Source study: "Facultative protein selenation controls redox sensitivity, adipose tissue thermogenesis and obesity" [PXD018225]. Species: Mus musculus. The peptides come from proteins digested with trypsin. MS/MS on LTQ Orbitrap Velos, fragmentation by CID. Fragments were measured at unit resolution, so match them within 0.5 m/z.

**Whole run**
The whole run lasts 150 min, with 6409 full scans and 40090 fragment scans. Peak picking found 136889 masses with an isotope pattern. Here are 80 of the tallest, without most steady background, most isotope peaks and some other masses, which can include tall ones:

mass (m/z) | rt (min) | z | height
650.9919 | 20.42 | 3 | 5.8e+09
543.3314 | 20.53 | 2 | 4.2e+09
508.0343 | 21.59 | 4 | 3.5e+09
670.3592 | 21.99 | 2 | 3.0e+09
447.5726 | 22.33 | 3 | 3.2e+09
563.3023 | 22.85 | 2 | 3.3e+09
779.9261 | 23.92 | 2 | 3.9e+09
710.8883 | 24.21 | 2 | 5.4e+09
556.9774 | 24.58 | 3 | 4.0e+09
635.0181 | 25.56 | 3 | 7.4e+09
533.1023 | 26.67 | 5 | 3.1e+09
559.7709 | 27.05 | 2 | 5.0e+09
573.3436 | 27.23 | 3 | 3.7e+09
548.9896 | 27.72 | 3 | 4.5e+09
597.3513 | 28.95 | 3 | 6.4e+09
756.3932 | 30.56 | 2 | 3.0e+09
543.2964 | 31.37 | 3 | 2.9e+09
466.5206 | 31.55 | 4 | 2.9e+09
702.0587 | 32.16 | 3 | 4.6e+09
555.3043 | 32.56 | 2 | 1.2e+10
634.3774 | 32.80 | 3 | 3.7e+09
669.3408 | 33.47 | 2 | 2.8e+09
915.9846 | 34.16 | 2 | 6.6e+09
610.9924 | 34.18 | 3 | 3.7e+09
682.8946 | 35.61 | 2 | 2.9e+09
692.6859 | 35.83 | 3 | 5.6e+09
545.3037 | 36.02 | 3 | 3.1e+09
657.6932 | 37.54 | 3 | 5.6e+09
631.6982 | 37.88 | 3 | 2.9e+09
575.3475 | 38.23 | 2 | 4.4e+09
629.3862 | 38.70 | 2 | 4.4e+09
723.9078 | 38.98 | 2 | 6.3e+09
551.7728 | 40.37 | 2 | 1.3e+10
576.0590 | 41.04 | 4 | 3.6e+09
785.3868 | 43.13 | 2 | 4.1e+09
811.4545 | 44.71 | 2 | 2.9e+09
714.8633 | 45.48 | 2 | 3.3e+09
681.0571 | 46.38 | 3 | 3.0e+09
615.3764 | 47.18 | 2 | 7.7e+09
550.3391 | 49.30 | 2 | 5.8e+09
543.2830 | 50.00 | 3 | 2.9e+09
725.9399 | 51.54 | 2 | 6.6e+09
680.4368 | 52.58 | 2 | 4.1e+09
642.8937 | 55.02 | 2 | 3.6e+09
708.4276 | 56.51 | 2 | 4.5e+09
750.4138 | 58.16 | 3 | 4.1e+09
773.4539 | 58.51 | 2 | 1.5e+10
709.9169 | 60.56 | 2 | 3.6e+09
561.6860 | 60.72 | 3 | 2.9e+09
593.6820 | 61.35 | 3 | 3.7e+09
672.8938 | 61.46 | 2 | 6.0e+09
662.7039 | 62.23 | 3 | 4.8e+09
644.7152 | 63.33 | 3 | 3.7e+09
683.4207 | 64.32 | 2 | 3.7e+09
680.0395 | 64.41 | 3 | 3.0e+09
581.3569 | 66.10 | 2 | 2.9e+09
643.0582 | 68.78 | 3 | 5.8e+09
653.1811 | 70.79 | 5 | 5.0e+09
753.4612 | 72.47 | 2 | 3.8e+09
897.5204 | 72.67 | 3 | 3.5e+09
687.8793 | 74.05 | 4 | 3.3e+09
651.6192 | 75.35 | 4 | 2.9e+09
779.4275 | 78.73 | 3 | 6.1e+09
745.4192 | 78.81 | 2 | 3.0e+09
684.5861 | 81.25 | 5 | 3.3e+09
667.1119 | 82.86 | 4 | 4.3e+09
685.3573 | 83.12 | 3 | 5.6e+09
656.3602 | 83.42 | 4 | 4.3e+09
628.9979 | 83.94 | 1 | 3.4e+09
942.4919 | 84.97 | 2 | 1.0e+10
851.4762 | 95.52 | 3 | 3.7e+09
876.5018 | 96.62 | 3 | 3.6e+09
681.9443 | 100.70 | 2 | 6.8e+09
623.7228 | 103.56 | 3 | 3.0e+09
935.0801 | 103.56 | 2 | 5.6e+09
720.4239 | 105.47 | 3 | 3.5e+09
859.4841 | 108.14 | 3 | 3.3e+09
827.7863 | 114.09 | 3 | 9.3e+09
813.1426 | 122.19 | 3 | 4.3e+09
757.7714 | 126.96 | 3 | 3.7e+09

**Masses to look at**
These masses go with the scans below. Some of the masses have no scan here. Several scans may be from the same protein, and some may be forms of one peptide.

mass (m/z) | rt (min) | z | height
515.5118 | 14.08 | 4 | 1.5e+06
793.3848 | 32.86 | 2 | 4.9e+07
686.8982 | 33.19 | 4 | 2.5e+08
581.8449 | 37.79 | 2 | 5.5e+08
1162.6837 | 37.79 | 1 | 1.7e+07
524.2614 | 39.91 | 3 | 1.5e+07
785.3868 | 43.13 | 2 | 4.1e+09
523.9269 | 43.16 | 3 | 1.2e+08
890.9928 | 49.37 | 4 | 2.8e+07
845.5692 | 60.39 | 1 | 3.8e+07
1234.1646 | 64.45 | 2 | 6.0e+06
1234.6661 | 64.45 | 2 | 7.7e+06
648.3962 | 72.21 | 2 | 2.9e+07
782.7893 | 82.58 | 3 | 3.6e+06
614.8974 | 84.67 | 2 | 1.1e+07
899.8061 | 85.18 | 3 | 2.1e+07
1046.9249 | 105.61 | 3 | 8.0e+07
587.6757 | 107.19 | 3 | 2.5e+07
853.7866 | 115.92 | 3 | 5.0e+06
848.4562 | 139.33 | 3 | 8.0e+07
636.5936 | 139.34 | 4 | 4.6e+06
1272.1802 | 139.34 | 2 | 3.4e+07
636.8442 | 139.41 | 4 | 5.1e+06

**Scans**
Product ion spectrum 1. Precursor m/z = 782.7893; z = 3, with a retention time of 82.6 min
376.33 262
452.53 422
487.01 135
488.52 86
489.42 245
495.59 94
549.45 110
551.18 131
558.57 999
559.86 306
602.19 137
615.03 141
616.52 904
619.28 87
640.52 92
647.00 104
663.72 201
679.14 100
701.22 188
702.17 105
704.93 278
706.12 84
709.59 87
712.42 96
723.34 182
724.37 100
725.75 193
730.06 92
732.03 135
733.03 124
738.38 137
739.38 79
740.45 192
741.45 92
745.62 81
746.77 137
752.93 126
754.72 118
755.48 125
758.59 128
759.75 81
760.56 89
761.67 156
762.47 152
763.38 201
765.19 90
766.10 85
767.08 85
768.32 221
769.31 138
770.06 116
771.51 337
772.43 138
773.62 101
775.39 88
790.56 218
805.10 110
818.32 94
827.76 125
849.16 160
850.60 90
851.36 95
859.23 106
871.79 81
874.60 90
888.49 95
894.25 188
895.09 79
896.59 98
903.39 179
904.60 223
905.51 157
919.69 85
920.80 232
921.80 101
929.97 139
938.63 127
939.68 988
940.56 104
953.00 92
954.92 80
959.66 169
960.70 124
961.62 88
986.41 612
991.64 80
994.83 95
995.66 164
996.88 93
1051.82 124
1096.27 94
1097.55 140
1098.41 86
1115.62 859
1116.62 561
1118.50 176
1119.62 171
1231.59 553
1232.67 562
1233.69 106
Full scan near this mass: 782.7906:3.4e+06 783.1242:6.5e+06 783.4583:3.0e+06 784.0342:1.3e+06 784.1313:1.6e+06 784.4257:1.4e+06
Annotation: y1 376.33 | y2 489.42 | y8 1115.62 | y8²⁺ 558.57 | y9²⁺ 615.03 | y10²⁺ 679.14 | b5 790.56 | b6²⁺ 452.53 | b8²⁺ 559.86 | b9²⁺ 616.52 | b13²⁺ 850.60 | b14²⁺ 894.25 | b16²⁺ 986.41 | b3 or y8-H2O²⁺ 549.45 | y8 iso1 1116.62
Proposed sequence: (+229.16)-ATFLQISQIPQENSAIK(+229.16)
Chance of being right: 99%

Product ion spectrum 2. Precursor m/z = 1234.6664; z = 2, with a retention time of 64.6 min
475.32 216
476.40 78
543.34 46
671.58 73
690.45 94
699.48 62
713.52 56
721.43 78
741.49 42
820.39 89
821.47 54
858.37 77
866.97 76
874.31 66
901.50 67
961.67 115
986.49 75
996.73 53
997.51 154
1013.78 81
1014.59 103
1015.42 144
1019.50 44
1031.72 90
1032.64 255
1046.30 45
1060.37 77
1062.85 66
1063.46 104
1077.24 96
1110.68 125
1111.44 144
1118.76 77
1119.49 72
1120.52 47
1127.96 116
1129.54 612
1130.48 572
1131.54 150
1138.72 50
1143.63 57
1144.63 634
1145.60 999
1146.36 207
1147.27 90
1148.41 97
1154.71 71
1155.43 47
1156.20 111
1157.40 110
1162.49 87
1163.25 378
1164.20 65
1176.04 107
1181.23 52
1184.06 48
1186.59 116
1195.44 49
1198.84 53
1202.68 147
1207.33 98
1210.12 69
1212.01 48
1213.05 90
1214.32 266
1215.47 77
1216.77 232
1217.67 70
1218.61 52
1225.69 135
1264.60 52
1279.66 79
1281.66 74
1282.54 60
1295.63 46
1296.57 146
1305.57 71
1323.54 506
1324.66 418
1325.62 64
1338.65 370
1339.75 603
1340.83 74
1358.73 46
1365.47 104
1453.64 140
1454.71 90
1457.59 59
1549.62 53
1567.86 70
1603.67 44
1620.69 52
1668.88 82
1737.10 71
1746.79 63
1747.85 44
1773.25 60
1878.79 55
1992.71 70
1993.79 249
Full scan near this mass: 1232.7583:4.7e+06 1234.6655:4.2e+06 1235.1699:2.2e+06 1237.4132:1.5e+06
Annotation: y2 475.32 | y4 721.43 | y5 820.39 | y8 1144.63 | y9 1281.66 | y10 1338.65 | y11 1453.64 | y16²⁺ 1063.46 | b3 699.48 | b6 1014.59 | b7 1129.54 | b8 1186.59 | b9 1323.54 | b13 1746.79 | y9-NH3 1264.60 | b6-NH3 997.51 | b7-H2O 1111.44 | b9-H2O 1305.57 | a2 543.34 | a6 986.49 | a9 1295.63 | y2 iso1 476.40 | y5 iso1 821.47 | y9 iso1 1282.54 | b9 iso1 1324.66 | y11 iso1 1454.71 | b13 iso1 1747.85
Proposed sequence: (+229.16)-LC(+125.05)QTTIDGHPQVVMDVK(+229.16) as its M+1 isotope
Chance of being right: 75%
Lower-ranked matches: (+229.16)-LC(+125.05)QTTIDGHPQ(+0.98)VVMDVK(+229.16) (20%)

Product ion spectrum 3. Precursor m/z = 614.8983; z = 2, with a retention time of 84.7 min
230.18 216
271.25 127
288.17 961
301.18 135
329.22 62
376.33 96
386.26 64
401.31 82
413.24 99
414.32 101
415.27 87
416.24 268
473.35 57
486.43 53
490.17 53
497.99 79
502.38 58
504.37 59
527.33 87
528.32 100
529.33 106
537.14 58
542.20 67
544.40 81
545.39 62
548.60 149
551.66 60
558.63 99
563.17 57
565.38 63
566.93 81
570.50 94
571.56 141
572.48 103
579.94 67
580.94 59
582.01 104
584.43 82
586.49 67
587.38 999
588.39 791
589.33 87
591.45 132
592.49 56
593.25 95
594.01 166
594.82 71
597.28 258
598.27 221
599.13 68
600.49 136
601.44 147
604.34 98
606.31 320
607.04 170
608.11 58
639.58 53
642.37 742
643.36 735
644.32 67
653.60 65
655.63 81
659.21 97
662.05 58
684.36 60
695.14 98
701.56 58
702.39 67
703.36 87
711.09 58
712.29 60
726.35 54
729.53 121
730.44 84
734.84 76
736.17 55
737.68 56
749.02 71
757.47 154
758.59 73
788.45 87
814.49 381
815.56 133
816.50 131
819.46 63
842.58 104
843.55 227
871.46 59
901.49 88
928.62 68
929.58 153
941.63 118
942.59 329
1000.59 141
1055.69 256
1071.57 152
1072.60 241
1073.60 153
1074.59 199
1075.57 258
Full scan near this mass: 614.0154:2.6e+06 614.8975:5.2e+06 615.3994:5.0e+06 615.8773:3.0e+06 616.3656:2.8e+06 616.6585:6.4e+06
Annotation: y2 288.17 | y5 587.38 | y6 702.39 | y8 928.62 | b1 301.18 | b2 414.32 | b3 527.33 | b4 642.37 | b5 729.53 | b6 842.58 | b7 941.63 | y6-H2O 684.36 | a2 386.26
Proposed sequence: (+229.16)-ALLDSLVLR
Chance of being right: 99%

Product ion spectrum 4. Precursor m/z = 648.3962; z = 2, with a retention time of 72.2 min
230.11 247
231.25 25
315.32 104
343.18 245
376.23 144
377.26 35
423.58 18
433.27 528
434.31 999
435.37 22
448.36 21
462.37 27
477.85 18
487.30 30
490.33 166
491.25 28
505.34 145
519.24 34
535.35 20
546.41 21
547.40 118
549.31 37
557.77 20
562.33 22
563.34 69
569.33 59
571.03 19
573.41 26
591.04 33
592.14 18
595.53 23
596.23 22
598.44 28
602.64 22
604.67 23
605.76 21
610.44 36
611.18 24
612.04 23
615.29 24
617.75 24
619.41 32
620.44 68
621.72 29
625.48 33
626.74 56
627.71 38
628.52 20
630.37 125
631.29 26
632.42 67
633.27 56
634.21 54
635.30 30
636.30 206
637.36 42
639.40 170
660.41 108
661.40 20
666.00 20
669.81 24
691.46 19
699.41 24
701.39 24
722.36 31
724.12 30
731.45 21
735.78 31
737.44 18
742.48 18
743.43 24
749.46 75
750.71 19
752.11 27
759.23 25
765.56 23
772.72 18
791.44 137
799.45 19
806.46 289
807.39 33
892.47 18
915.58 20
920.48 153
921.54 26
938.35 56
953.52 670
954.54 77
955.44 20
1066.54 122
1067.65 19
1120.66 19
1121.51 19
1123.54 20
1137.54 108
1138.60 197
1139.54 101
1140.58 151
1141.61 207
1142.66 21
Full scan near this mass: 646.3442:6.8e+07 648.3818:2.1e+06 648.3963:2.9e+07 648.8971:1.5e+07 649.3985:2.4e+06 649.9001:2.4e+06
Annotation: y1 376.23 | y2 505.34 | y3 636.30 | y4 749.46 | y5 806.46 | y6 953.52 | b1 343.18 | b2 490.33 | b3 547.40 | b4 660.41 | b5 791.44 | b6 920.48 | y2-H2O 487.30 | y3-NH3 619.41 | y4-H2O 731.45 | a1 315.32 | a2 462.37 | a3 519.24 | a4 632.42 | parent-H2O²⁺ 639.40 | y1 iso1 377.26 | b2 iso1 491.25 | y3 iso1 637.36 | b4 iso1 661.40 | y5 iso1 807.39 | b6 iso1 921.54 | y6 iso1 954.54
Proposed sequence: (+229.16)-IFGLMEK(+229.16)
Chance of being right: 99%

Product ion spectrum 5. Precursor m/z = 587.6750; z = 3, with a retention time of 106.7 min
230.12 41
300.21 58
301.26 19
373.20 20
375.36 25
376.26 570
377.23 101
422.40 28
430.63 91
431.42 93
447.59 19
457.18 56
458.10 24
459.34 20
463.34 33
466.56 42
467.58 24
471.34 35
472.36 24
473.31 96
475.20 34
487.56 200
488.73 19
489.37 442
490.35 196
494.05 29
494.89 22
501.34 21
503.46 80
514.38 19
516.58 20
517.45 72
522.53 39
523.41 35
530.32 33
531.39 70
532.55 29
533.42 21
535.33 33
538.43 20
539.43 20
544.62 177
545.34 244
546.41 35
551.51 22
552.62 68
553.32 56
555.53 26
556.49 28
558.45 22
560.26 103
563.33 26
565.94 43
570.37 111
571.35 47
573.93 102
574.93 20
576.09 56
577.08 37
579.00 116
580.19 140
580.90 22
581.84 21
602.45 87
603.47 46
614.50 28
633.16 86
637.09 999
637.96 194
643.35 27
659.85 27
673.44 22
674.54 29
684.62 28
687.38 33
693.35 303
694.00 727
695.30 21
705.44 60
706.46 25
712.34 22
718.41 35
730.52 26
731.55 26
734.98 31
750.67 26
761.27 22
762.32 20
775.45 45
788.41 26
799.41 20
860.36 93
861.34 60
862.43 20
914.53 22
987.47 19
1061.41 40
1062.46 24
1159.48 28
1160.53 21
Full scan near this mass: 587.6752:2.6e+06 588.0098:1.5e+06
Annotation: y1 376.26 | y2 489.37 | y3 602.45 | b2 473.31 | b8 1159.48 | b9²⁺ 637.09 | b10²⁺ 693.35 | y2-H2O 471.34 | b8²⁺ or y8²⁺ 580.19 | y1 iso1 377.23 | y2 iso1 490.35 | b8 iso1 1160.53
Proposed sequence: (+229.16)-QDEVETEVIIK(+229.16)
Chance of being right: 65%
Lower-ranked matches: (+229.16)-WEEAQLGAASLK(+229.16) (10%)

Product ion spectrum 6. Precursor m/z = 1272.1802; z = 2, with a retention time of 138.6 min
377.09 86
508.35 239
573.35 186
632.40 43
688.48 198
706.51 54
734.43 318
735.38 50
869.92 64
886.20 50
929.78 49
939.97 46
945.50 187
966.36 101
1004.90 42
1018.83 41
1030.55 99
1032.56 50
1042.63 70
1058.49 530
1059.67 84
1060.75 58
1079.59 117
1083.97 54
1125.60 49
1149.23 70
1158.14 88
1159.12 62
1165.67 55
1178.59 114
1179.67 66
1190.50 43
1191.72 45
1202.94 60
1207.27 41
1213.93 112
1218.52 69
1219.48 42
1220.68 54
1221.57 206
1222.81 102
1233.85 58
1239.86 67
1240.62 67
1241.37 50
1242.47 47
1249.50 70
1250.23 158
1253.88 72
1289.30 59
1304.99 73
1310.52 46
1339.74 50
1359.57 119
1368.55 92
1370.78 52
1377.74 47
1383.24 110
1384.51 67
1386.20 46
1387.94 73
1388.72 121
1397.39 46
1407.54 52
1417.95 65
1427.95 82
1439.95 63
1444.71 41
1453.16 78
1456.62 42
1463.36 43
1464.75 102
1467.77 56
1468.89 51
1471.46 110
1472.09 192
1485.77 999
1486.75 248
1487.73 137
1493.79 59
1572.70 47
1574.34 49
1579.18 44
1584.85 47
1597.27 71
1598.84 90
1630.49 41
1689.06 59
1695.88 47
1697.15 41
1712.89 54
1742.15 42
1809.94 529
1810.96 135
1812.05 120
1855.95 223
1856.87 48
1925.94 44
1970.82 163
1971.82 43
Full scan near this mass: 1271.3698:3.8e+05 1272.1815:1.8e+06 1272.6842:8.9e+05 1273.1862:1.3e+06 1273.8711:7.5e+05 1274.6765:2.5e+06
Annotation: y5 573.35 | y6 688.48 | y8 966.36 | y9 1079.59 | y10 1178.59 | y12 1388.72 | y13 1485.77 | y14 1598.84 | y15 1712.89 | y16 1809.94 | b1 377.09 | b2 508.35 | b4 734.43 | b6 945.50 | b7 1058.49 | b11 1464.75 | b14 1855.95 | y12-H2O 1370.78 | y13-H2O 1467.77 | y15-NH3 1695.88 | a4 706.51 | a7 1030.55 | b4 iso1 735.38 | b7 iso1 1059.67 | y10 iso1 1179.67 | y13-H2O iso1 1468.89 | y13 iso1 1486.75 | y16 iso1 1810.96 | b14 iso1 1856.87
Proposed sequence: (+229.16)-FMPEPNLPPLVLYDDTSLPR
Chance of being right: 99%

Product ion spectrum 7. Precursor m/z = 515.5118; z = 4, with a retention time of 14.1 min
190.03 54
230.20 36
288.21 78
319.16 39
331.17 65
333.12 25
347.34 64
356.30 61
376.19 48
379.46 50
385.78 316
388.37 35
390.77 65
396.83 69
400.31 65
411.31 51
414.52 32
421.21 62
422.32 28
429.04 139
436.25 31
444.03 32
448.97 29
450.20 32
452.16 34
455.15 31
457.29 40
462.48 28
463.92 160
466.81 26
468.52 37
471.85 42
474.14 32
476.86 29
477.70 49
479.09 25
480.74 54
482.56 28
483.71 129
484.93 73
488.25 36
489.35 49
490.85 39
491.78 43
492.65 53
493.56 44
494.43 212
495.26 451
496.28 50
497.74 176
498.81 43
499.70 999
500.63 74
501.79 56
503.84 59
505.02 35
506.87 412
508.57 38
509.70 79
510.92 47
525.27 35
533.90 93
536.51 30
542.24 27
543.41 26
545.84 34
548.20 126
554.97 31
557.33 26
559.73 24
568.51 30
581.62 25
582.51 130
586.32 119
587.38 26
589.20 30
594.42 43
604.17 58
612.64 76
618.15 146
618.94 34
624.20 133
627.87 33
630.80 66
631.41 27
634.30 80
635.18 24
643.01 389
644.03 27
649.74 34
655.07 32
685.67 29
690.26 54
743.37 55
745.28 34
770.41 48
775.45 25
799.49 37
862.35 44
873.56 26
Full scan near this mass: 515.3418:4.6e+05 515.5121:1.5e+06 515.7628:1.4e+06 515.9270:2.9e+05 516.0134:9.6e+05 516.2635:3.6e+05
Annotation: none
Proposed sequence: unassigned

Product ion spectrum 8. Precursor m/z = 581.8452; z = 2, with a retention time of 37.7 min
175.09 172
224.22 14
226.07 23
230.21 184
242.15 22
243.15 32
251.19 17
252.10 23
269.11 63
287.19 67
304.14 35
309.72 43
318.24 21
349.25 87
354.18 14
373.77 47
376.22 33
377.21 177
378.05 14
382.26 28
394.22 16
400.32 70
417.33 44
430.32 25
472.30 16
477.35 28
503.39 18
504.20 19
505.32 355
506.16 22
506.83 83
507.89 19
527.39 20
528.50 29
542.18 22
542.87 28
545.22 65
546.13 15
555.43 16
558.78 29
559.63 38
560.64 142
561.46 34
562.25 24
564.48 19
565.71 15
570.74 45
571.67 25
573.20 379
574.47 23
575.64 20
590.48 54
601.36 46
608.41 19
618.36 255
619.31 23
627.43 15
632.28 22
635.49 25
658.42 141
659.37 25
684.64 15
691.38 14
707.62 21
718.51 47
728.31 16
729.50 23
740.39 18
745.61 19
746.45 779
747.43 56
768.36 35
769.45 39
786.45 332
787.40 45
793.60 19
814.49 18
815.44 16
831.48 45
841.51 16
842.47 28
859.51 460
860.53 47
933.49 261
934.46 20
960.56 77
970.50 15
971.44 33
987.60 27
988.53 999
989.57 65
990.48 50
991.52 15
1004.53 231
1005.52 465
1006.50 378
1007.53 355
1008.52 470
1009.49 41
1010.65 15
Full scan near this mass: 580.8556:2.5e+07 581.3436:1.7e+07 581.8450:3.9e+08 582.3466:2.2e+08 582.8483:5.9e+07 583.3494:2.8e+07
Annotation: y1 175.09 | y2 304.14 | y3 417.33 | y4 545.22 | y5 658.42 | y6 786.45 | b1 377.21 | b2 505.32 | b3 618.36 | b4 746.45 | b5 859.51 | b6 988.53 | y2-NH3 287.19 | y6-H2O 768.36 | y6-NH3 769.45 | b3-NH3 601.36 | b4-NH3 729.50 | b5-NH3 842.47 | b6-NH3 971.44 | a1 349.25 | a2 477.35 | a5 831.48 | a6 960.56 | parent-H2O²⁺ 573.20 | b1 iso1 378.05 | b2 iso1 506.16 | y4 iso1 546.13 | b3 iso1 619.31 | y5 iso1 659.37 | b4 iso1 747.43 | y6 iso1 787.40 | b5 iso1 860.53 | b6 iso1 989.57
Proposed sequence: (+229.16)-FQLQIER
Chance of being right: 99%

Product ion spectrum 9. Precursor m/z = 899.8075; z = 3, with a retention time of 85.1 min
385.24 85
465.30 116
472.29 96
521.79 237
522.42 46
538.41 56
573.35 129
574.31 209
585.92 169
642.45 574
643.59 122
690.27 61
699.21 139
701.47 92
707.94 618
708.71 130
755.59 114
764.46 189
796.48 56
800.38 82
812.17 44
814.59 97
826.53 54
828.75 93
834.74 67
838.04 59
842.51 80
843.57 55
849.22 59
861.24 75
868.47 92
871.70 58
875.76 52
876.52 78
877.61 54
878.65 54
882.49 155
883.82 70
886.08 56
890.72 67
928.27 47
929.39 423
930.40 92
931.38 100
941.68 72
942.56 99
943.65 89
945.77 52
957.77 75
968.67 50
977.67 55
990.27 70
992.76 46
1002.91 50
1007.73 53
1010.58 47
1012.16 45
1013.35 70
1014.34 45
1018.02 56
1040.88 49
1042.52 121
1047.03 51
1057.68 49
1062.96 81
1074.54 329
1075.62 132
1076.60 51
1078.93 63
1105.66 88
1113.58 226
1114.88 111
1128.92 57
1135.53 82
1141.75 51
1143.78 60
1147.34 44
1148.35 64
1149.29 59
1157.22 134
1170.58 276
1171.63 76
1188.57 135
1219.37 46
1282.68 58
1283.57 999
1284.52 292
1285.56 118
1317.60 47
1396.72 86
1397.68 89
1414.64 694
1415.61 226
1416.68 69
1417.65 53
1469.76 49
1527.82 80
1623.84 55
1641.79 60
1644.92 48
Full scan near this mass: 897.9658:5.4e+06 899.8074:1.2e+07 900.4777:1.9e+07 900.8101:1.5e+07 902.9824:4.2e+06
Annotation: y3 385.24 | y4 472.29 | y5 573.35 | y6 701.47 | y9 1074.54 | y10 1188.57 | y11 1317.60 | y12 1414.64 | y12²⁺ 707.94 | y13 1527.82 | y13²⁺ 764.46 | y14²⁺ 828.75 | b3 574.31 | b5 800.38 | b6 929.39 | b6²⁺ 465.30 | b7 1042.52 | b7²⁺ 521.79 | b8 1170.58 | b9 1283.57 | b9²⁺ 642.45 | b12 1623.84 | b14²⁺ 942.56 | b18²⁺ 1157.22 | y7-H2O 796.48 | y12-H2O 1396.72 | y12-NH3 1397.68 | y10-H2O²⁺ or b8²⁺ 585.92 | b11²⁺ or y13-H2O²⁺ 755.59 | b16²⁺ or y18²⁺ 1062.96 | b17²⁺ or y19²⁺ 1113.58 | b6 iso1 930.40 | y9 iso1 1075.62 | b8 iso1 1171.63 | b9 iso1 1284.52 | y12 iso1 1415.61
Proposed sequence: (+229.16)-ENTPEELQLPENPYLQTSPLR
Chance of being right: 99%

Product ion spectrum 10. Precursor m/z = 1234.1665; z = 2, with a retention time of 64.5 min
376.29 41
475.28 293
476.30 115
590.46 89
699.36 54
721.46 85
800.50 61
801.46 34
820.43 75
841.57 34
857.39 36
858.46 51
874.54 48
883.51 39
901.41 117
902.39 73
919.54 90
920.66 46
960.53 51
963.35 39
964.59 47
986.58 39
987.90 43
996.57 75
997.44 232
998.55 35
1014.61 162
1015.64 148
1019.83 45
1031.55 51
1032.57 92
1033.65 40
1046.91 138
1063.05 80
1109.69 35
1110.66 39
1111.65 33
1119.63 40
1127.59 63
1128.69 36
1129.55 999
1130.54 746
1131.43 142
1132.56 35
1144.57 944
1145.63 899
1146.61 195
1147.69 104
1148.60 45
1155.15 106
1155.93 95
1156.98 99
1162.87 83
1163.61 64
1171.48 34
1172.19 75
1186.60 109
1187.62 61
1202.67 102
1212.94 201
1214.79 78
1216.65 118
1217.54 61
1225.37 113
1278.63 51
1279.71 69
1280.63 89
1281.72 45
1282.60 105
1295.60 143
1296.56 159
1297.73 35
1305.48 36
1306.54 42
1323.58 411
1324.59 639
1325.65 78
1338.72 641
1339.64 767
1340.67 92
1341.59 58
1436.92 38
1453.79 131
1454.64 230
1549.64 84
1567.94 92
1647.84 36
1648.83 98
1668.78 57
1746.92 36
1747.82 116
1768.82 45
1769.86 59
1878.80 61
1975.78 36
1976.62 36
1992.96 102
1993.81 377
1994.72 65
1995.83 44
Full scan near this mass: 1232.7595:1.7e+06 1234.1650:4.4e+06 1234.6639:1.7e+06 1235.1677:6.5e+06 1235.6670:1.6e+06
Annotation: y1 376.29 | y2 475.28 | y3 590.46 | y4 721.46 | y5 820.43 | y6 919.54 | y8 1144.57 | y10 1338.72 | y11 1453.79 | y14 1768.82 | y16²⁺ 1063.05 | b3 699.36 | b4 800.50 | b5 901.41 | b6 1014.61 | b7 1129.55 | b8 1186.60 | b9 1323.58 | b12 1647.84 | b13 1746.92 | b15 1992.96 | y8-NH3 1127.59 | b5-H2O 883.51 | b6-H2O 996.57 | b6-NH3 997.44 | b9-NH3 1306.54 | a6 986.58 | a9 1295.60 | parent-H2O²⁺ 1225.37 | y2 iso1 476.30 | b4 iso1 801.46 | y6 iso1 920.66 | b6-NH3 iso1 998.55 | y8-NH3 iso1 1128.69 | b7 iso1 1130.54 | b8 iso1 1187.62 | y14 iso1 1769.86
Proposed sequence: (+229.16)-LC(+125.05)QTTIDGHPQVVMDVK(+229.16)
Chance of being right: 99%

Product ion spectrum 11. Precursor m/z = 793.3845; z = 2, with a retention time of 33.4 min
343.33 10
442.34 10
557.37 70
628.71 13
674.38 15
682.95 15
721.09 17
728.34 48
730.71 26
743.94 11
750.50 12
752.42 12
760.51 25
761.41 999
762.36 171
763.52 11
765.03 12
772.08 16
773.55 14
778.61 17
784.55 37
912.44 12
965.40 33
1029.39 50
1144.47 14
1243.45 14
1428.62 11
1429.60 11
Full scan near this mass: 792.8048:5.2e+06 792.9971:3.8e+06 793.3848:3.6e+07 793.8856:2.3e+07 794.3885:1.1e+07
Annotation: y7 1029.39 | b3 557.37 | parent-H2O²⁺ 784.55
Proposed sequence: (+229.16)-LVDTC(+125.05)YQSM(+15.99)R
Chance of being right: 90%

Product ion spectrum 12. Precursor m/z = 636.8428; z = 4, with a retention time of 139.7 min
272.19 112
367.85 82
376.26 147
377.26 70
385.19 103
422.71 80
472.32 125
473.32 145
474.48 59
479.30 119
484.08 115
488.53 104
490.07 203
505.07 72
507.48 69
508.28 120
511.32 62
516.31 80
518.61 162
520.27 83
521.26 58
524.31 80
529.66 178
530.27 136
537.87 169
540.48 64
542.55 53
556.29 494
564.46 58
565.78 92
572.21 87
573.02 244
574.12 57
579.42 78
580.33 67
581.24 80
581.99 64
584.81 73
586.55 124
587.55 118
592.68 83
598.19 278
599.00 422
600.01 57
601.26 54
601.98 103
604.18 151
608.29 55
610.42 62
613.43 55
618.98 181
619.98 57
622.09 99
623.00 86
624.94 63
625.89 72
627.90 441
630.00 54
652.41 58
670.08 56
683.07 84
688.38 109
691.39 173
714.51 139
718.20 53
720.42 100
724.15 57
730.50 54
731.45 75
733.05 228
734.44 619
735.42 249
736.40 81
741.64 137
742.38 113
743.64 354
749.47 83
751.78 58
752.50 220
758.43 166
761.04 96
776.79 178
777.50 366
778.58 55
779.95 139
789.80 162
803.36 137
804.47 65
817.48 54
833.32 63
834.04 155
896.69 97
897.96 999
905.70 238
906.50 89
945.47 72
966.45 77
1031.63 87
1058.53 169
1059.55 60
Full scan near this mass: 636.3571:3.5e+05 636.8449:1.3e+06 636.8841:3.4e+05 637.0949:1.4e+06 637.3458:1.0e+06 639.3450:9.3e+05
Annotation: y2 272.19 | y3 385.19 | y4 472.32 | y6 688.38 | y7 803.36 | y8 966.45 | y13²⁺ 743.64 | y16²⁺ 905.70 | b2 508.28 | b4 734.44 | b6 945.47 | b7 1058.53 | b11²⁺ 733.05 | y5-NH3 556.29 | b4 iso1 735.42 | y7 iso1 804.47 | b7 iso1 1059.55
Proposed sequence: (+229.16)-FMPEPNLPPLVLYDDTSLPR as its M+1 isotope
Chance of being right: 99%

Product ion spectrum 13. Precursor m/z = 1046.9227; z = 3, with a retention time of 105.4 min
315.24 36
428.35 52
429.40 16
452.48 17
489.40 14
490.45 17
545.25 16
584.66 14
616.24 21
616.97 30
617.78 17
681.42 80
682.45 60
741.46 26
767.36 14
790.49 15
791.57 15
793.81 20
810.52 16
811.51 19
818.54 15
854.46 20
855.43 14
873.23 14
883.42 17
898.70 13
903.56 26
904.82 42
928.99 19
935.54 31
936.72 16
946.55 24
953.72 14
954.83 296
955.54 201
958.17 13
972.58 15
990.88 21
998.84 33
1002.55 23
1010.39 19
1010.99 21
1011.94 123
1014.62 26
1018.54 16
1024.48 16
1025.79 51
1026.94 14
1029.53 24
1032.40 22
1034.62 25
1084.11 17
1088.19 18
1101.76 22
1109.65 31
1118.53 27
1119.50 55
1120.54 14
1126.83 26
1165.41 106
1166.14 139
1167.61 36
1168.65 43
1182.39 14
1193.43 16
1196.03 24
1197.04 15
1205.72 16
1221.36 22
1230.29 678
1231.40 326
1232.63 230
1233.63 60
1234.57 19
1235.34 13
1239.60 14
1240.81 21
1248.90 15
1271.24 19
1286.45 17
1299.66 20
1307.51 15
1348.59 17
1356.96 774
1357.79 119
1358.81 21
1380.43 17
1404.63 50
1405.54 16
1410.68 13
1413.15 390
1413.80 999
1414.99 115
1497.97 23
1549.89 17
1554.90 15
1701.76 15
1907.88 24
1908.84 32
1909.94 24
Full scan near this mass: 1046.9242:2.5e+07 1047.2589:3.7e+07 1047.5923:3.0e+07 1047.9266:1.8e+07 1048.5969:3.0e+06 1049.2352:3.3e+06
Annotation: y3 315.24 | y4 428.35 | y7 681.42 | y9 1167.61 | y19²⁺ 1118.53 | b6 903.56 | b8 1119.50 | b17²⁺ 1165.41 | b22²⁺ 1413.15 | y19-H2O²⁺ 1109.65 | y20-H2O²⁺ 1166.14 | y4 iso1 429.40 | b8 iso1 1120.54
Proposed sequence: (+229.16)-ATFLQISQ(+0.98)IPQENSAIK(+229.16)EPGVLPAQ
Chance of being right: 45%
Lower-ranked matches: (+229.16)-ATFLQISQIPQEN(+0.98)SAIK(+229.16)EPGVLPAQ (25%); (+229.16)-ATFLQISQIPQ(+0.98)ENSAIK(+229.16)EPGVLPAQ (20%)

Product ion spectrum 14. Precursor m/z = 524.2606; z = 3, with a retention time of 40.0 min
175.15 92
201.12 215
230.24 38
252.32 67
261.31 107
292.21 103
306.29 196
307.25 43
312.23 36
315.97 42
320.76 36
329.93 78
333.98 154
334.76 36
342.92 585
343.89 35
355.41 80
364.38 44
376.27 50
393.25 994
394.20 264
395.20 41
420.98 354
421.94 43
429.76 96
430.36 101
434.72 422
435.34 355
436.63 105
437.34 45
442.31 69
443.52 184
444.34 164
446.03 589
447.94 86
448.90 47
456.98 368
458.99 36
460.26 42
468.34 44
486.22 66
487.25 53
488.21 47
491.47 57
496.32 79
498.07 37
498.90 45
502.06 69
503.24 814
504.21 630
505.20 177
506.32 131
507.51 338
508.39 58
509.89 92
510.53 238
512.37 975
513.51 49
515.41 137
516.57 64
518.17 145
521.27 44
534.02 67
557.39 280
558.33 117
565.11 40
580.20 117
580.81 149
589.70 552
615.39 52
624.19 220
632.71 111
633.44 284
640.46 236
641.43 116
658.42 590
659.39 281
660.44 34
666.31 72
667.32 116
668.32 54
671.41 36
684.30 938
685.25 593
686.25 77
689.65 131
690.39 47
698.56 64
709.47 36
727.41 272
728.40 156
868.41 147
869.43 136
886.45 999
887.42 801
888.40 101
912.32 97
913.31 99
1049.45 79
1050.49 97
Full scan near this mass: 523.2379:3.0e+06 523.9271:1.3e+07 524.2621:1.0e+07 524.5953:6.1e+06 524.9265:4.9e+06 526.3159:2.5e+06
Annotation: y1 175.15 | y2 306.29 | y3 393.25 | y4 521.27 | y4²⁺ 261.31 | y5 684.30 | y5²⁺ 342.92 | y6 912.32 | y6²⁺ 456.98 | y7²⁺ 507.51 | b2 442.31 | b3 557.39 | b4 658.42 | b5 886.45 | b6 1049.45 | b7²⁺ 589.70 | b8²⁺ 632.71 | y5-H2O 666.31 | y5-NH3 667.32 | b4-H2O 640.46 | b5-H2O 868.41 | b5-H2O²⁺ 434.72 | parent-H2O³⁺ 518.17 | y3 iso1 394.20 | b3 iso1 558.33 | b4-H2O iso1 641.43 | b4 iso1 659.39 | y5-NH3 iso1 668.32
Proposed sequence: (+229.16)-LVDTC(+125.05)YQSMR as its M+1 isotope
Chance of being right: 99%

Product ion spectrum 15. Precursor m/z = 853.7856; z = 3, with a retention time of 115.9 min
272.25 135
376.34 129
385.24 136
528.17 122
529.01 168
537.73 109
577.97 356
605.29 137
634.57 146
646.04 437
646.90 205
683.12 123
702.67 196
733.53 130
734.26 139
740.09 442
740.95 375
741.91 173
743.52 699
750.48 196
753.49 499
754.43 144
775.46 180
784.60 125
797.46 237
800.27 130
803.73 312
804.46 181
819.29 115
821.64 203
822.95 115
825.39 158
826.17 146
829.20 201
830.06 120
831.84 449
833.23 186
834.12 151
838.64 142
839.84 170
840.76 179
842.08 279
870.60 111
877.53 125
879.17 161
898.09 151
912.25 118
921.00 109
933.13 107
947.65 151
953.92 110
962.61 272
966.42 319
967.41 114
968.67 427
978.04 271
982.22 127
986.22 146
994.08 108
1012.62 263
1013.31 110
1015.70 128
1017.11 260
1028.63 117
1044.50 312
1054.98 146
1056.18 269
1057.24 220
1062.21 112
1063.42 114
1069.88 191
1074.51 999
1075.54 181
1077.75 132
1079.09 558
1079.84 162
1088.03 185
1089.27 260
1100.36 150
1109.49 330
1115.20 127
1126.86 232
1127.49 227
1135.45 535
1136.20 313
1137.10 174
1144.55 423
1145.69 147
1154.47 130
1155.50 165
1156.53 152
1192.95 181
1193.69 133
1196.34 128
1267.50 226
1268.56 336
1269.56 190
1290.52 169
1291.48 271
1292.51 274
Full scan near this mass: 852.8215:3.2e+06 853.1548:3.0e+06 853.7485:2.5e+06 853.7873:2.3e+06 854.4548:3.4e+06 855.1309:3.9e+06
Annotation: y2 272.25 | y3 385.24 | y8 966.42 | y11²⁺ 646.04 | y13²⁺ 743.52 | b7 1074.51 | b9 1268.56 | b12²⁺ 797.46 | b13²⁺ 879.17 | b15²⁺ 994.08 | b16²⁺ 1044.50 | b17²⁺ 1088.03 | b18²⁺ 1144.55 | b8-NH3 1154.47 | b18-H2O²⁺ 1135.45 | y8 iso1 967.41 | b7 iso1 1075.54 | b9 iso1 1269.56
Proposed sequence: (+229.16)-FM(+15.99)PEPNLPPLVLYDDTSLPR
Chance of being right: 90%

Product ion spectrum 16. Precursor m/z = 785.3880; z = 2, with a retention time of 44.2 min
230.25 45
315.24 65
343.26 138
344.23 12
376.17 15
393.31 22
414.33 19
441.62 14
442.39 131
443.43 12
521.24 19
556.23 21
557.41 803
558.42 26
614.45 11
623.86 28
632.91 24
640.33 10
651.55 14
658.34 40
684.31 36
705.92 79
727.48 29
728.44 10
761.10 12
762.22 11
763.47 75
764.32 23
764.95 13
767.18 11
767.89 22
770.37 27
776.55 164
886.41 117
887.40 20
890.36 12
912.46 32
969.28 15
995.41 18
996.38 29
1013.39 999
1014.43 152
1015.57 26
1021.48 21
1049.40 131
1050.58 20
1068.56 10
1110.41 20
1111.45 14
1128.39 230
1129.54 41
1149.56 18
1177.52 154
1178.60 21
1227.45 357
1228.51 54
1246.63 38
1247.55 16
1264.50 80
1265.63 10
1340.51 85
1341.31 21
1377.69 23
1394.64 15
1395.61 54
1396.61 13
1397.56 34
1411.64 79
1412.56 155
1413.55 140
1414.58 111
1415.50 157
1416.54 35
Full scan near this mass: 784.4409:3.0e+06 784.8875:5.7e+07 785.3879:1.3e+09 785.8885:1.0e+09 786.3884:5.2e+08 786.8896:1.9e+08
Annotation: y3 393.31 | y4 521.24 | y5 684.31 | y6 912.46 | y7 1013.39 | y8 1128.39 | y9 1227.45 | b1 343.26 | b2 442.39 | b3 557.41 | b4 658.34 | b5 886.41 | b6 1049.40 | b7 1177.52 | b8 1264.50 | b9 1395.61 | y7-NH3 996.38 | y8-H2O 1110.41 | b8-H2O 1246.63 | b9-H2O 1377.69 | a1 315.24 | a2 414.33 | a6 1021.48 | parent-H2O²⁺ 776.55 | b2 iso1 443.43 | b3 iso1 558.42 | b5 iso1 887.40 | y7 iso1 1014.43 | b6 iso1 1050.58 | y8 iso1 1129.54 | b7 iso1 1178.60 | y9 iso1 1228.51 | b8 iso1 1265.63 | b9 iso1 1396.61
Proposed sequence: (+229.16)-LVDTC(+125.05)YQSMR
Chance of being right: 99%

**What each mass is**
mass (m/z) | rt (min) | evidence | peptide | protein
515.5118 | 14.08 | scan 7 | unassigned | -
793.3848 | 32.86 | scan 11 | (+229.16)-LVDTC(+125.05)YQSM(+15.99)R | Agpat2
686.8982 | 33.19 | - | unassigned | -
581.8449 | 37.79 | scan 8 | (+229.16)-FQLQIER | Slc25a19
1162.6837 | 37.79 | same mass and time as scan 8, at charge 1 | (+229.16)-FQLQIER | Slc25a19
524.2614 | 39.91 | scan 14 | (+229.16)-LVDTC(+125.05)YQSMR as its M+1 isotope | Agpat2
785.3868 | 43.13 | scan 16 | (+229.16)-LVDTC(+125.05)YQSMR | Agpat2
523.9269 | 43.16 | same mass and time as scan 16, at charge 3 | (+229.16)-LVDTC(+125.05)YQSMR | Agpat2
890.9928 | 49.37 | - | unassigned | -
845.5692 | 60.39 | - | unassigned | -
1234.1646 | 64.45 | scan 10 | (+229.16)-LC(+125.05)QTTIDGHPQVVMDVK(+229.16) | Gatb
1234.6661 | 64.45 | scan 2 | (+229.16)-LC(+125.05)QTTIDGHPQVVMDVK(+229.16) as its M+1 isotope (uncertain) | Gatb
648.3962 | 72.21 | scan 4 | (+229.16)-IFGLMEK(+229.16) | Rgs3
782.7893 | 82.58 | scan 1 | (+229.16)-ATFLQISQIPQENSAIK(+229.16) | Agpat2
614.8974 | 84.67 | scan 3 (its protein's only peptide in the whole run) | (+229.16)-ALLDSLVLR | Klb (rests on one peptide)
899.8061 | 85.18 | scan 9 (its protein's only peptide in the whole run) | (+229.16)-ENTPEELQLPENPYLQTSPLR | Cgnl1 (rests on one peptide)
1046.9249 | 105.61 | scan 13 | (+229.16)-ATFLQISQ(+0.98)IPQENSAIK(+229.16)EPGVLPAQ (site uncertain) | Agpat2
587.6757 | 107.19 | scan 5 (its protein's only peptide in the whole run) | (+229.16)-QDEVETEVIIK(+229.16) (uncertain) | Mthfs, if the peptide is right (rests on one peptide)
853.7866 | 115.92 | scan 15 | (+229.16)-FM(+15.99)PEPNLPPLVLYDDTSLPR | Gatb
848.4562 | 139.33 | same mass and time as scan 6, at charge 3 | (+229.16)-FMPEPNLPPLVLYDDTSLPR | Gatb
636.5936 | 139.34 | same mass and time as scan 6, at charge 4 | (+229.16)-FMPEPNLPPLVLYDDTSLPR | Gatb
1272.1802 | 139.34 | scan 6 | (+229.16)-FMPEPNLPPLVLYDDTSLPR | Gatb
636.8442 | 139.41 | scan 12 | (+229.16)-FMPEPNLPPLVLYDDTSLPR as its M+1 isotope | Gatb

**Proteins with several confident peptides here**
- Scans 1, 11, 13, 14 and 16: 3 peptides of 1-acyl-sn-glycerol-3-phosphate acyltransferase beta (Agpat2, Q8K3K7). These scans cover residues 244-278 of its 278 residues.
- Scans 2, 6, 10, 12 and 15: 2 peptides of Glutamyl-tRNA(Gln) amidotransferase subunit B, mitochondrial (Gatb, Q99JT1). These scans cover residues 337-356 and 504-520 of its 557 residues.